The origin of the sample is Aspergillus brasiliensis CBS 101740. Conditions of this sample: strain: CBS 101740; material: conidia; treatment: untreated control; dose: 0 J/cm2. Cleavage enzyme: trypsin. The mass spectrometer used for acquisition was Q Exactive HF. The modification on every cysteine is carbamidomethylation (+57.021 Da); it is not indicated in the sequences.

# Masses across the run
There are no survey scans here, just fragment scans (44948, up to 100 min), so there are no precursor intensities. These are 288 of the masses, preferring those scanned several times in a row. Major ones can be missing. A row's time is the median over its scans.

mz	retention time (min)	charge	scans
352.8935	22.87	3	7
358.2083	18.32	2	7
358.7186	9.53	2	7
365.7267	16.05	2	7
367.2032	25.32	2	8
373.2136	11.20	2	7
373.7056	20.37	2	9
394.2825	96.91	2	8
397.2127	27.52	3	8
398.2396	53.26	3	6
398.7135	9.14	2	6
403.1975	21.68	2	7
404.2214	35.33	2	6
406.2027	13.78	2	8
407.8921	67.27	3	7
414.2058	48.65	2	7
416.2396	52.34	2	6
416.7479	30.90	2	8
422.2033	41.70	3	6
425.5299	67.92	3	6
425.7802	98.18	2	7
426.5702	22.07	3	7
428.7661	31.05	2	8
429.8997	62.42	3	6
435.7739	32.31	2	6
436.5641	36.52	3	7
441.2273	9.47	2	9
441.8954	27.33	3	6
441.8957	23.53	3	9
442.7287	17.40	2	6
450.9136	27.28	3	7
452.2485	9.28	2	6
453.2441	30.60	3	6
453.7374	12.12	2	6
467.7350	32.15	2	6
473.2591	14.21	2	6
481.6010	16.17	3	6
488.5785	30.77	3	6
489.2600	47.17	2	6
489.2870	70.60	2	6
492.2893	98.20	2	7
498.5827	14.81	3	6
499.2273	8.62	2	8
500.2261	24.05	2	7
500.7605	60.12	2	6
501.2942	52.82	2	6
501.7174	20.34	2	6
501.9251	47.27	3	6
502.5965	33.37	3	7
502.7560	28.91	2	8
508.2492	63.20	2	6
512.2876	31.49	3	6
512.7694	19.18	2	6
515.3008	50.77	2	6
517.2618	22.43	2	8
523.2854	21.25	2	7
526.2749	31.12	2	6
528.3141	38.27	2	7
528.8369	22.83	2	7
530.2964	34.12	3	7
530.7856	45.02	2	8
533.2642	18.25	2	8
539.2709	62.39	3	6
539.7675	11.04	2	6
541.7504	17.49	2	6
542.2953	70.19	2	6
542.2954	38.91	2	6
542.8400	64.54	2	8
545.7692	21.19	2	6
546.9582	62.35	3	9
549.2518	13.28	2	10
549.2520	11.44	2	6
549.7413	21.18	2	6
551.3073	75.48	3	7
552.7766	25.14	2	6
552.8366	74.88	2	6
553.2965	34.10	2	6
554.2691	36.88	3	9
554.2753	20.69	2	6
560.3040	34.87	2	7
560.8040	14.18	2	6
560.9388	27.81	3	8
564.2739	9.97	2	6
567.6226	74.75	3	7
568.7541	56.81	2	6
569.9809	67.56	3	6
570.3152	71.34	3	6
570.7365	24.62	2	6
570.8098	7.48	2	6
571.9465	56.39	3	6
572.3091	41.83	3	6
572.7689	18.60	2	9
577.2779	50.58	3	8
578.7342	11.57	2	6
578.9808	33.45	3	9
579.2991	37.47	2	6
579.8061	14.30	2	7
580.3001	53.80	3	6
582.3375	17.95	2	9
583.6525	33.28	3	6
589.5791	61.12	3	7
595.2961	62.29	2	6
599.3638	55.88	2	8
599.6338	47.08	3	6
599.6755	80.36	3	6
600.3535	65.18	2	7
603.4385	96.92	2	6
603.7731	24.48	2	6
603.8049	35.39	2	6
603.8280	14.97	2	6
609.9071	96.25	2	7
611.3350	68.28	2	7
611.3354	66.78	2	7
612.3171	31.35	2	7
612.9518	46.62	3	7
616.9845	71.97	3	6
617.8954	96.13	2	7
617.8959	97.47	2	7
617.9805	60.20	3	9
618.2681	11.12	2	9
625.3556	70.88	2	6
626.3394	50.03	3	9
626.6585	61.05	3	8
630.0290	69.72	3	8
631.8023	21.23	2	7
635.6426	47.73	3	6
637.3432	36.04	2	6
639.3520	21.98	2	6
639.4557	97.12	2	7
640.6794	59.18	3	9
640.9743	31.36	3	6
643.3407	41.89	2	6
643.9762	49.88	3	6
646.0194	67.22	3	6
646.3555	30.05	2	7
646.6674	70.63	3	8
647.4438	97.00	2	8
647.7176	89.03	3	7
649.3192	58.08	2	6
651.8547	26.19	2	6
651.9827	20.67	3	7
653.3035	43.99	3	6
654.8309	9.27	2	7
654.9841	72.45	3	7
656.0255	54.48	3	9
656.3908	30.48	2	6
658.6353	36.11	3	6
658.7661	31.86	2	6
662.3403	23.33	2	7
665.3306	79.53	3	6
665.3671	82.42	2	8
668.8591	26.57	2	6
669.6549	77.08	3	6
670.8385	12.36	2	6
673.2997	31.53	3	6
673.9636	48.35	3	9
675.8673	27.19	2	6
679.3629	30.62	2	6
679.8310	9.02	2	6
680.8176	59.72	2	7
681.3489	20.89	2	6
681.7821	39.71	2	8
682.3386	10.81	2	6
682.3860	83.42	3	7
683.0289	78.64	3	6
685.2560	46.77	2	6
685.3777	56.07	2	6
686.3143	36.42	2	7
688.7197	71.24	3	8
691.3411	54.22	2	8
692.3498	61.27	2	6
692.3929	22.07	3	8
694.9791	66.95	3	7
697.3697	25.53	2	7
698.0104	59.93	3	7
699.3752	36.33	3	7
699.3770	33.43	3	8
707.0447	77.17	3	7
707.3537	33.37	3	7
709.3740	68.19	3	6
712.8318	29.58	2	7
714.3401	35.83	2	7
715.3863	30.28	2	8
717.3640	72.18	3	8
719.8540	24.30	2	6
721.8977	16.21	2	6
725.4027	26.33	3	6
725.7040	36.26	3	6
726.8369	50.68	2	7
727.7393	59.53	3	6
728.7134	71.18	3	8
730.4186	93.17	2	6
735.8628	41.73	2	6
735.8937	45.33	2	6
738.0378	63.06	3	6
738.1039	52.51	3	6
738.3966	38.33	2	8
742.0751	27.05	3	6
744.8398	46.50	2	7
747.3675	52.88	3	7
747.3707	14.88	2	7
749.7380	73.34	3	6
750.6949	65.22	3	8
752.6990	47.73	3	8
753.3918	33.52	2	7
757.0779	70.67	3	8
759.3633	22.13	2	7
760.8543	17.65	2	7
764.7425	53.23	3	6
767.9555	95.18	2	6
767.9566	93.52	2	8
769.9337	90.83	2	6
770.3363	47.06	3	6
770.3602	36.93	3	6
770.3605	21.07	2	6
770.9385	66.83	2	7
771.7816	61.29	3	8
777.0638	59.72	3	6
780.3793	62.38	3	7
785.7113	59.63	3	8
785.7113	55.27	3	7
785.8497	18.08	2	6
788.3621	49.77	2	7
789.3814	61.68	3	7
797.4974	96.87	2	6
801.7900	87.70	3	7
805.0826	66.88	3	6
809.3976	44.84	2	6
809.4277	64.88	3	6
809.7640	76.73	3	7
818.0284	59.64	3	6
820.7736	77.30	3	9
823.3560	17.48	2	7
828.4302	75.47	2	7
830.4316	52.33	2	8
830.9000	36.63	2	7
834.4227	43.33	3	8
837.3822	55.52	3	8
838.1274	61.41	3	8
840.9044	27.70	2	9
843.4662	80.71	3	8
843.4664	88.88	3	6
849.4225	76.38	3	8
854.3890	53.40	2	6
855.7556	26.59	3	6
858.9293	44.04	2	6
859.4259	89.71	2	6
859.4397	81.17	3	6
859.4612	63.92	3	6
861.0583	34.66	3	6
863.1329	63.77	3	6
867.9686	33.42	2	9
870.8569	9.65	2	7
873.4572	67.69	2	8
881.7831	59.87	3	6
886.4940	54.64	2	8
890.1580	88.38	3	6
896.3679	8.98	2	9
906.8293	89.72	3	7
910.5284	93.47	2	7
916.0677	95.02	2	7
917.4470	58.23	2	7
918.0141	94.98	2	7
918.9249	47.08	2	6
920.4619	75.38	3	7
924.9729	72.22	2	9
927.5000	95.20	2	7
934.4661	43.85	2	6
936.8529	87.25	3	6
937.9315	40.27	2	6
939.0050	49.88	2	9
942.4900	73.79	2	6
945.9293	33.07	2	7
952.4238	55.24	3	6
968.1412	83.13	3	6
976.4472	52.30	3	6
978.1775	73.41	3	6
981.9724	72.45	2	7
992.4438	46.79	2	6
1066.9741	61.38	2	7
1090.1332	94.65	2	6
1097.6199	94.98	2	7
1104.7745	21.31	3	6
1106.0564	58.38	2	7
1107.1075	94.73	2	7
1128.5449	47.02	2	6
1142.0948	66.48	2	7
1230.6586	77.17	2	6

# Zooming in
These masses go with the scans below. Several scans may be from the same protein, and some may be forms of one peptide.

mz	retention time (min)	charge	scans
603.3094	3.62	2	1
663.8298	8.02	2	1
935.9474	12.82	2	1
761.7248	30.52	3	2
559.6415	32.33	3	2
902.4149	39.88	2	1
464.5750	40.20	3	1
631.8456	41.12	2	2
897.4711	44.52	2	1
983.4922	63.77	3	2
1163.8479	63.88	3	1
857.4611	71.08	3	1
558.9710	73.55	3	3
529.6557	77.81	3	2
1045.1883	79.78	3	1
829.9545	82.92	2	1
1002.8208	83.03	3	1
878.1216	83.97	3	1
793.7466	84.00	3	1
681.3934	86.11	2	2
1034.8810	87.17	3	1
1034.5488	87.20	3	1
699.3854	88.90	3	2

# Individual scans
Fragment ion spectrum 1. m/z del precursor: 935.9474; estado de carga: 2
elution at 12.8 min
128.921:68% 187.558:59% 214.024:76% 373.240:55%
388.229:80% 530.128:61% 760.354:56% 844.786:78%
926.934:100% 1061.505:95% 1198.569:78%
Top hit: LADSGTQHTTVEQDNVR
Match probability: 0.90
Explained peaks:
mz,ion
388.229,y3
760.354,y6
926.934,precursor-H2O(2+)
1061.505,y9
1198.569,y10

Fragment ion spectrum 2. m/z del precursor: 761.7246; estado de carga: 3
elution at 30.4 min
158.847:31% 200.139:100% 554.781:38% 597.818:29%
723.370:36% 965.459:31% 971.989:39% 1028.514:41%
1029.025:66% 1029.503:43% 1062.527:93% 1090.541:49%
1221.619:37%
Top hit: NINSTHRVEGIPNQYGLSGAR
Match probability: 0.60
Explained peaks:
mz,ion
200.139,a2
554.781,b10(2+)
723.370,y7
965.459,y9
1028.514,y19(2+)
1062.527,y10
1090.541,b10-H2O
1221.619,b11

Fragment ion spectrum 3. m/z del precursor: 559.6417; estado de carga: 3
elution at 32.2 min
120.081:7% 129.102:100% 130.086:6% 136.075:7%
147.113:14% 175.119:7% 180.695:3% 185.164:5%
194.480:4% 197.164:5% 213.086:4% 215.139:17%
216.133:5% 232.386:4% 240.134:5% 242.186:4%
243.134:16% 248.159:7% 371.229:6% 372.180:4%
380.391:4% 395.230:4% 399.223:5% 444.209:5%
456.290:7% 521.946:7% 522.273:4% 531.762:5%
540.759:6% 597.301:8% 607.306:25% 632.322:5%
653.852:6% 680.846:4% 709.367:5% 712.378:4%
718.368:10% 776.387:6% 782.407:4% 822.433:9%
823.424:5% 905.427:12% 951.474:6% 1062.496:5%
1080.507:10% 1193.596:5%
Top hit: LKELIEESKPDFTK
Match probability: 0.99
Explained peaks:
mz,ion
120.081,immonium F
129.102,y1-H2O
130.086,y1-NH3
147.113,y1
242.186,b2
248.159,y2
371.229,b3
395.230,y3
521.946,y13(3+)
531.762,y9-H2O(2+)
540.759,y9(2+)
597.301,y10(2+)
607.306,y5
653.852,y11(2+)
709.367,y12-H2O(2+)
718.368,y12(2+)
782.407,y13(2+)
822.433,y7
951.474,y8
1062.496,y9-H2O
1080.507,y9
1193.596,y10

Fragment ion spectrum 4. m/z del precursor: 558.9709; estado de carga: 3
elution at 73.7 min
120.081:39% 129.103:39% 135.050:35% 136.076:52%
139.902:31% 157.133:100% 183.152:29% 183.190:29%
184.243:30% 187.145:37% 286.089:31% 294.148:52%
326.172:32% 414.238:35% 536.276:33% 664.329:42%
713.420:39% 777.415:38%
Top hit: AIQTIELELQEIM[Oxidation]K
Match probability: 0.90
Explained peaks:
mz,ion
129.103,y1-H2O
157.133,a2
294.148,y2
414.238,b4
536.276,y4
664.329,y5
713.420,y6-CH4SO
777.415,y6

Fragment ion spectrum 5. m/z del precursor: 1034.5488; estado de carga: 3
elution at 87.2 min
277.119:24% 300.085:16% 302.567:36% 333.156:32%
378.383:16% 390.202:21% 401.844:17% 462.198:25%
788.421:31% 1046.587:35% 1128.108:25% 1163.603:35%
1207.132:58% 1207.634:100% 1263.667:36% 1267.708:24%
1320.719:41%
Top hit: NAFELLSAYDELVTLGYRENLSLTQIK as its M+1 isotope
Match probability: 0.90
Explained peaks:
mz,ion
277.119,internal-FE
333.156,b3
390.202,internal-FEL
462.198,b4
1046.587,y18(2+)
1128.108,y19(2+)
1163.603,y20(2+)
1207.132,y21(2+)
1207.634,y21(2+) 13C
1263.667,y22(2+)

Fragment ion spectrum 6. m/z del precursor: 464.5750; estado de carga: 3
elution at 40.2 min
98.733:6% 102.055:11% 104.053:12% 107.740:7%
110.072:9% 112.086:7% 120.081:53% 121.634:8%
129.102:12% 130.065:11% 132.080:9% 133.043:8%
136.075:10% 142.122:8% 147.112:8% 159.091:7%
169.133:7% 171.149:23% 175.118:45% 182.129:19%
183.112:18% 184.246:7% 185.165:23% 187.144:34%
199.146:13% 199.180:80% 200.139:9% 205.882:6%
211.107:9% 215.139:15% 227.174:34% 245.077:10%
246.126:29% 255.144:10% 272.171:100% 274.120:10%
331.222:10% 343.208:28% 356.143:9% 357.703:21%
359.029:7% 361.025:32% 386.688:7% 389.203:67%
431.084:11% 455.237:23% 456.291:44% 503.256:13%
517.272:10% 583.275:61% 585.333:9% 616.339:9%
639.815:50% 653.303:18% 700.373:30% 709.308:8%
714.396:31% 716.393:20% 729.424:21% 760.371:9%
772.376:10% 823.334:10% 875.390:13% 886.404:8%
Top hit: ILCLDYRDAPR
Match probability: 0.99
Explained peaks:
mz,ion
112.086,immonium R-NH3
133.043,immonium C(cam)
136.075,immonium Y
175.118,y1
199.180,a2
227.174,b2
246.126,internal-LC-CO
255.144,y2-NH3
272.171,y2
274.120,internal-LC
343.208,y3
389.203,y6(2+)
503.256,y8(2+)
583.275,y9(2+)
639.815,y10(2+)
760.371,b6-H2O
875.390,y7-NH3

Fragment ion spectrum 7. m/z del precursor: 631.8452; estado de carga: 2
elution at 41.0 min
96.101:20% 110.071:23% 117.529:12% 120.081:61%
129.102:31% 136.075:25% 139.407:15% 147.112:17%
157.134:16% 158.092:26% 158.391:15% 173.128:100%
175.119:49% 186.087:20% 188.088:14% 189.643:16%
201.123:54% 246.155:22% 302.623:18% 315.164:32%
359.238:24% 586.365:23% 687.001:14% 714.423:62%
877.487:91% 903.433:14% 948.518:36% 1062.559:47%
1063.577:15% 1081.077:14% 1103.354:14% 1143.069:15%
Top hit: SLNAYQQVIAR
Match probability: 0.99
Explained peaks:
mz,ion
136.075,immonium Y
158.092,y1-NH3
173.128,a2
175.119,y1
186.087,internal-NA
201.123,b2
246.155,y2
315.164,b3
359.238,y3
586.365,y5
714.423,y6
877.487,y7
948.518,y8
1062.559,y9

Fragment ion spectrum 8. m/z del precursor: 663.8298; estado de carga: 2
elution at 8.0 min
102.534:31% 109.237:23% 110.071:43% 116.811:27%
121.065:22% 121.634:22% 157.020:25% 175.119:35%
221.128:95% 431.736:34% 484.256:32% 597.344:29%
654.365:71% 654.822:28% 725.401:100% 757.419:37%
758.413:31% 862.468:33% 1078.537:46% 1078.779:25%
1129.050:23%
Top hit: TFESHAGIAHTR
Match probability: 0.99
Explained peaks:
mz,ion
110.071,immonium H
175.119,y1
221.128,a2
431.736,y8(2+)
484.256,y4
597.344,y5
654.365,y6
654.822,precursor-H2O(2+)
725.401,y7
862.468,y8
1078.537,y10

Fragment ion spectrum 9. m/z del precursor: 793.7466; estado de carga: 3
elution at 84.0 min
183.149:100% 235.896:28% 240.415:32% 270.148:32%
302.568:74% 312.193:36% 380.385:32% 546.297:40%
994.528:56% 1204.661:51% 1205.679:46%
Top hit: VASSGSDNTEILPITFTVWVNK as its M+1 isotope
Match probability: 0.60
Explained peaks:
mz,ion
312.193,internal-PIT
546.297,y4
994.528,y8
1204.661,y10

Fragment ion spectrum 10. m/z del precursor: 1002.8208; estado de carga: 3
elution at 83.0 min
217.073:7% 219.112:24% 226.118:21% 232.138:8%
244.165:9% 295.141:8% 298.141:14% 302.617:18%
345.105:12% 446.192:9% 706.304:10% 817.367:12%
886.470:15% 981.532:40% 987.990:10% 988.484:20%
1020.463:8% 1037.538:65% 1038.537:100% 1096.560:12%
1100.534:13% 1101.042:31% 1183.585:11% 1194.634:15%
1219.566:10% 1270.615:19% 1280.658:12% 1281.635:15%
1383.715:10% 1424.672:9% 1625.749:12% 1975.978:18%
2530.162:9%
Top hit: AFLSDDGVPQ[Deamidated]PAEFFLSSDPSAIVEHTK as its M+1 isotope
Match probability: 0.55
Alternatives: AFLSDDGVPQPAEFFLSSDPSAIVEHTK as its M+2 isotope - 0.35
Explained peaks for the first candidate:
mz,ion
219.112,b2
298.141,internal-Q[Deamidated]PA
706.304,b7
981.532,y9
987.990,y18(2+)
988.484,y18(2+) 13C
1096.560,y10
1101.042,y20(2+)
1183.585,y11
1270.615,y12
1383.715,y13

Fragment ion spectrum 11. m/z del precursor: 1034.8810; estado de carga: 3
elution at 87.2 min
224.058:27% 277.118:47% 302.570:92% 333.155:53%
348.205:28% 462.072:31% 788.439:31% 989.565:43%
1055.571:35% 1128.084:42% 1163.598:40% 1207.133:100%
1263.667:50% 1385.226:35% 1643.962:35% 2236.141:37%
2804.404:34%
Top hit: NAFELLSAYDELVTLGYRENLSLTQIK as its M+2 isotope
Match probability: 0.60
Explained peaks:
mz,ion
333.155,b3
1128.084,y19(2+)
1163.598,y20(2+)
1207.133,y21(2+)
1263.667,y22(2+)

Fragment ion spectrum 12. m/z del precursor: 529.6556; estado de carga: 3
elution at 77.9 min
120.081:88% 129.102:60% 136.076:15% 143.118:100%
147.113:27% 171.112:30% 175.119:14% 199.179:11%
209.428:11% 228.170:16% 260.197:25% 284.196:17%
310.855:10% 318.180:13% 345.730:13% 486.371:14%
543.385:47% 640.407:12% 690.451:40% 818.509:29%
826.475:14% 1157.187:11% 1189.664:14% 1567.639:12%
Top hit: AVVKELEGAFGLLIK
Match probability: 0.99
Explained peaks:
mz,ion
120.081,immonium F
129.102,y1-H2O
143.118,a2
147.113,y1
171.112,b2
228.170,internal-VK
260.197,y2
284.196,internal-GLL
318.180,internal-FGL
345.730,y6(2+)
486.371,y4
543.385,y5
640.407,b6
690.451,y6
818.509,y8
826.475,b8
1189.664,y11

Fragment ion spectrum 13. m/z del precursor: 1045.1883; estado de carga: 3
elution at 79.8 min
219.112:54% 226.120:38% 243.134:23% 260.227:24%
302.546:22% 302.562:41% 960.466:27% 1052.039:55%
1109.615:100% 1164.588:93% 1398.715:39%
Top hit: AFLSDDGVPQPAEFFLSSDPSAIVEHTKK as its M+1 isotope
Match probability: 0.60
Explained peaks:
mz,ion
219.112,b2
226.120,internal-PQ
1052.039,y19(2+)
1109.615,y10
1164.588,y21(2+)
1398.715,y13

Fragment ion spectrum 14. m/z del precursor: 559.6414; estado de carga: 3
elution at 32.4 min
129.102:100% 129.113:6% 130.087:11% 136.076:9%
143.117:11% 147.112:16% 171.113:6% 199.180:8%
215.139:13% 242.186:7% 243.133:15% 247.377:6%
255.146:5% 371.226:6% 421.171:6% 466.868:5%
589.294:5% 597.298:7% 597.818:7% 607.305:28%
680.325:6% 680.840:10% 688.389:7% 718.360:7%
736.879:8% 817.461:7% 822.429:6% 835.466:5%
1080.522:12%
Same precursor as scan 3 and at about the same time. The peaks in common include that scan's b2, b3, y1, y5, y7, y9, y10(2+) and y12(2+).
Top hit: LKELIEESKPDFTK
Match probability: 0.99
Explained peaks:
mz,ion
129.102,y1-H2O
130.087,y1-NH3
147.112,y1
242.186,b2
371.226,b3
589.294,y5-H2O
597.298,y10(2+)
607.305,y5
718.360,y12(2+)
822.429,y7
1080.522,y9

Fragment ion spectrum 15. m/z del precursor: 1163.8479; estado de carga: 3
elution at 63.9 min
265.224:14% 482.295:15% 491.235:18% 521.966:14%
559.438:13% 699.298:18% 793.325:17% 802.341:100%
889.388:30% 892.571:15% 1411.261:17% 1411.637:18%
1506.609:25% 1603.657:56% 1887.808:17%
Top hit: TNIHPESPEDFEFIETPPASCTTPADDCGVR
Match probability: 0.60
Explained peaks:
mz,ion
491.235,y4
793.325,y15-H2O(2+)
802.341,y15(2+)
889.388,y8
1506.609,y14
1603.657,y15

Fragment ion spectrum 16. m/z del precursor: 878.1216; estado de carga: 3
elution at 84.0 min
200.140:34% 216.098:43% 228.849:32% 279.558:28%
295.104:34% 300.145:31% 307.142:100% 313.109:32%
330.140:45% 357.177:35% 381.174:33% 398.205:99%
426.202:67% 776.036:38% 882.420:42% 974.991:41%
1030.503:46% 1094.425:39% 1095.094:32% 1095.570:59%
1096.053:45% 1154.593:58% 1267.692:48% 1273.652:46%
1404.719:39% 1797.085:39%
Top hit: QSNILQDIDSLHLFAQVTTSICK as its M+1 isotope
Match probability: 0.85
Explained peaks:
mz,ion
216.098,b2
307.142,y2
313.109,b3-NH3
330.140,b3
357.177,internal-LQD
426.202,b4-NH3
1154.593,y10
1267.692,y11
1404.719,y12

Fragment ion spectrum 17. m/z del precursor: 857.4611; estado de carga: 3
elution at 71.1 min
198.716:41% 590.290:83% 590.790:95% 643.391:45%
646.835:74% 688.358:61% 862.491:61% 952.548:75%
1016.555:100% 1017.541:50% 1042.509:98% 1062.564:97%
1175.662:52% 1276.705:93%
Top hit: ASLSTDRDPVHITIAETISATLTR as its M+2 isotope
Match probability: 0.90
Explained peaks:
mz,ion
590.290,b11(2+)
590.790,b11(2+) 13C
646.835,b12(2+)
688.358,b13-H2O(2+)
862.491,y8
1042.509,b10
1062.564,y10
1175.662,y11
1276.705,y12

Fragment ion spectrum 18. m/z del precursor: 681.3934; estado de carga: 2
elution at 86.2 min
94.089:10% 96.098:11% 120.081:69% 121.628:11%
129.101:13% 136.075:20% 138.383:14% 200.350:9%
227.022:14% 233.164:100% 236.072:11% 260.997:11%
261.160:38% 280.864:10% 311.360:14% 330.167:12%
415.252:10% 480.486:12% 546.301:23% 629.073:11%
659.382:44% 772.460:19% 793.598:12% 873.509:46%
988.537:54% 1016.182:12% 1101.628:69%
Top hit: FILDTILNGLSR
Match probability: 0.99
Explained peaks:
mz,ion
120.081,immonium F
233.164,a2
261.160,b2
330.167,internal-LDT
546.301,y5
659.382,y6
772.460,y7
873.509,y8
988.537,y9
1101.628,y10

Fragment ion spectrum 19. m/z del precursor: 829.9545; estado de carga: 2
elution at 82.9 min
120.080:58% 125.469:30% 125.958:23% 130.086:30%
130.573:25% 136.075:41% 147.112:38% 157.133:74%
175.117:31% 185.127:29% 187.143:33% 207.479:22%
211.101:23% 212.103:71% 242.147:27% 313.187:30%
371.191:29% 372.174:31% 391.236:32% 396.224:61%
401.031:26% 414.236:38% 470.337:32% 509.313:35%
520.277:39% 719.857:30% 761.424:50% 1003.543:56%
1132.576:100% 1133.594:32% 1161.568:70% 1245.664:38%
Relative to scan 4, the neutral mass is about 16.00 Da lighter. Recurring here: that scan's b4. Moved by the same mass: that scan's y4 to 520.277, y6 to 761.424.
Top hit: AIQTIELELQEIMK
Match probability: 0.99
Explained peaks:
mz,ion
130.086,y1-NH3
147.112,y1
157.133,a2
185.127,b2
242.147,internal-IQ
313.187,b3
371.191,internal-ELQ
372.174,internal-ELE
391.236,y3
396.224,b4-H2O
414.236,b4
509.313,b5-H2O
520.277,y4
761.424,y6
1003.543,y8
1132.576,y9
1245.664,y10

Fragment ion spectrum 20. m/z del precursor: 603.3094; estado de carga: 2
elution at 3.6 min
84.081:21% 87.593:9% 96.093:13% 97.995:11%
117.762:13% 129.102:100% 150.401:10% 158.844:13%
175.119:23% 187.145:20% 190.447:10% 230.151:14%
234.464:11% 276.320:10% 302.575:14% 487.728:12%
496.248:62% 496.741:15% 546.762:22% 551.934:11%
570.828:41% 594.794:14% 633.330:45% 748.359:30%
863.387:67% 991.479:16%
Top hit: LTKDDGTSNVR
Match probability: 0.99
Explained peaks:
mz,ion
84.081,immonium K-NH3
175.119,y1
187.145,a2
230.151,internal-TK
487.728,y9-NH3(2+)
496.248,y9(2+)
546.762,y10(2+)
594.794,precursor-NH3(2+)
633.330,y6
748.359,y7
863.387,y8
991.479,y9

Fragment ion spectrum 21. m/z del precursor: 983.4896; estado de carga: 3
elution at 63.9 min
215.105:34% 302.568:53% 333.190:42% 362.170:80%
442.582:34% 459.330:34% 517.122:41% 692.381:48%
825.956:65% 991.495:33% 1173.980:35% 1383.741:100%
Top hit: VDFVDVEYSEDGPLPAEQASQNVAIKK
Match probability: 0.60
Explained peaks:
mz,ion
215.105,b2
362.170,b3
459.330,y4
692.381,y13(2+)
825.956,y16(2+)
991.495,y19(2+)
1383.741,y13

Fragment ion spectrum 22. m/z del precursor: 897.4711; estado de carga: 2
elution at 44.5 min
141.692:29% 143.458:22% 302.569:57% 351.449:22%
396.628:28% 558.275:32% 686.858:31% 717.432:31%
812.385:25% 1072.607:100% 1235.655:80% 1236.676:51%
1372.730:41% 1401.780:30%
Top hit: YASVHYGAQVTGITLGR as its M+1 isotope
Match probability: 0.90
Explained peaks:
mz,ion
558.275,b5
686.858,y13(2+)
717.432,y7
1072.607,y11
1235.655,y12
1372.730,y13

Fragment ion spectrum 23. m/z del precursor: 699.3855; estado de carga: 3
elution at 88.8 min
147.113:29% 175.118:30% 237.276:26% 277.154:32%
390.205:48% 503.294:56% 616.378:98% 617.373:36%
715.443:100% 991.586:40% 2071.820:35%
Top hit: FVYQPLDELYIVLITNR
Match probability: 0.90
Explained peaks:
mz,ion
175.118,y1
277.154,internal-LY
390.205,y3
503.294,y4
616.378,y5
617.373,y10(2+)
715.443,y6
991.586,y8

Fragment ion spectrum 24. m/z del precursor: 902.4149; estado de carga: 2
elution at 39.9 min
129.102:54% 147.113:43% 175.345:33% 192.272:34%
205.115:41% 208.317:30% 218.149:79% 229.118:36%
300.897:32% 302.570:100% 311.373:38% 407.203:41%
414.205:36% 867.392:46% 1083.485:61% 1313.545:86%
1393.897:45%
Top hit: GFRFETETDTECIAK
Match probability: 0.90
Explained peaks:
mz,ion
129.102,y1-H2O
147.113,y1
218.149,y2
867.392,b7
1083.485,b9
1313.545,b11

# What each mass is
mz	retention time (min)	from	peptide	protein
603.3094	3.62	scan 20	LTKDDGTSNVR	glutamine--fructose-6-phosphate transaminase (isomerizing) (A0A1L9UGQ4)
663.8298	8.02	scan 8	TFESHAGIAHTR	glutamine--fructose-6-phosphate transaminase (isomerizing) (A0A1L9UGQ4)
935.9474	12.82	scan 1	LADSGTQHTTVEQDNVR	Coatomer subunit delta (A0A1L9UR04)
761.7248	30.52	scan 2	NINSTHRVEGIPNQYGLSGAR (uncertain)	sphingolipid C(9)-methyltransferase (A0A1L9U4Z8), if the peptide is right
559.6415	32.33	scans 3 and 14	LKELIEESKPDFTK	glutamine--fructose-6-phosphate transaminase (isomerizing) (A0A1L9UGQ4)
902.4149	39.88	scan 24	GFRFETETDTECIAK	glutamine--fructose-6-phosphate transaminase (isomerizing) (A0A1L9UGQ4)
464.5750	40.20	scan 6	ILCLDYRDAPR	sphingolipid C(9)-methyltransferase (A0A1L9U4Z8)
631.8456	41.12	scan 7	SLNAYQQVIAR	glutamine--fructose-6-phosphate transaminase (isomerizing) (A0A1L9UGQ4)
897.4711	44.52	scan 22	YASVHYGAQVTGITLGR as its M+1 isotope	sphingolipid C(9)-methyltransferase (A0A1L9U4Z8)
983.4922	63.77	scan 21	VDFVDVEYSEDGPLPAEQASQNVAIKK (uncertain)	glutamine--fructose-6-phosphate transaminase (isomerizing) (A0A1L9UGQ4), if the peptide is right
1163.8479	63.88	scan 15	TNIHPESPEDFEFIETPPASCTTPADDCGVR (uncertain)	sphingolipid C(9)-methyltransferase (A0A1L9U4Z8), if the peptide is right
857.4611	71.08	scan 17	ASLSTDRDPVHITIAETISATLTR as its M+2 isotope	Coatomer subunit delta (A0A1L9UR04)
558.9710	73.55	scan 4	AIQTIELELQEIM[Oxidation]K	glutamine--fructose-6-phosphate transaminase (isomerizing) (A0A1L9UGQ4)
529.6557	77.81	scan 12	AVVKELEGAFGLLIK	glutamine--fructose-6-phosphate transaminase (isomerizing) (A0A1L9UGQ4)
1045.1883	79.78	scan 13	AFLSDDGVPQPAEFFLSSDPSAIVEHTKK as its M+1 isotope (uncertain)	glutamine--fructose-6-phosphate transaminase (isomerizing) (A0A1L9UGQ4), if the peptide is right
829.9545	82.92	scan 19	AIQTIELELQEIMK	glutamine--fructose-6-phosphate transaminase (isomerizing) (A0A1L9UGQ4)
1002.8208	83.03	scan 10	AFLSDDGVPQ[Deamidated]PAEFFLSSDPSAIVEHTK as its M+1 isotope (uncertain)	glutamine--fructose-6-phosphate transaminase (isomerizing) (A0A1L9UGQ4)
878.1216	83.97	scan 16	QSNILQDIDSLHLFAQVTTSICK as its M+1 isotope	Coatomer subunit delta (A0A1L9UR04)
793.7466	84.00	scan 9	VASSGSDNTEILPITFTVWVNK as its M+1 isotope (uncertain)	Coatomer subunit delta (A0A1L9UR04), if the peptide is right
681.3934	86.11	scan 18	FILDTILNGLSR	glutamine--fructose-6-phosphate transaminase (isomerizing) (A0A1L9UGQ4)
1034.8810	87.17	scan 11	NAFELLSAYDELVTLGYRENLSLTQIK as its M+2 isotope (uncertain)	Coatomer subunit delta (A0A1L9UR04), if the peptide is right
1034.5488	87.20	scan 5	NAFELLSAYDELVTLGYRENLSLTQIK as its M+1 isotope	Coatomer subunit delta (A0A1L9UR04)
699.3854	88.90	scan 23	FVYQPLDELYIVLITNR	Coatomer subunit delta (A0A1L9UR04)

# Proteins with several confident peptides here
- Scans 1, 5, 16, 17 and 23: 5 peptides of Coatomer subunit delta (ASPBRDRAFT_39296, A0A1L9UR04). These scans cover residues 39-95, 105-131 and 271-294 of its 518 residues. Scans 9 and 11 may belong here too.
- Scans 3, 4, 7, 8, 10, 12, 14, 18, 19, 20 and 24: 9 peptides of glutamine--fructose-6-phosphate transaminase (isomerizing) (ASPBRDRAFT_208488, A0A1L9UGQ4). These scans cover residues 18-29, 62-87, 132-146, 166-180, 256-283, 306-330 and 615-625 of its 694 residues. Scans 13 and 21 may belong here too.
- Scans 6 and 22: 2 peptides of sphingolipid C(9)-methyltransferase (ASPBRDRAFT_34826, A0A1L9U4Z8). These scans cover residues 273-289 and 311-321 of its 516 residues. Scans 2 and 15 may belong here too.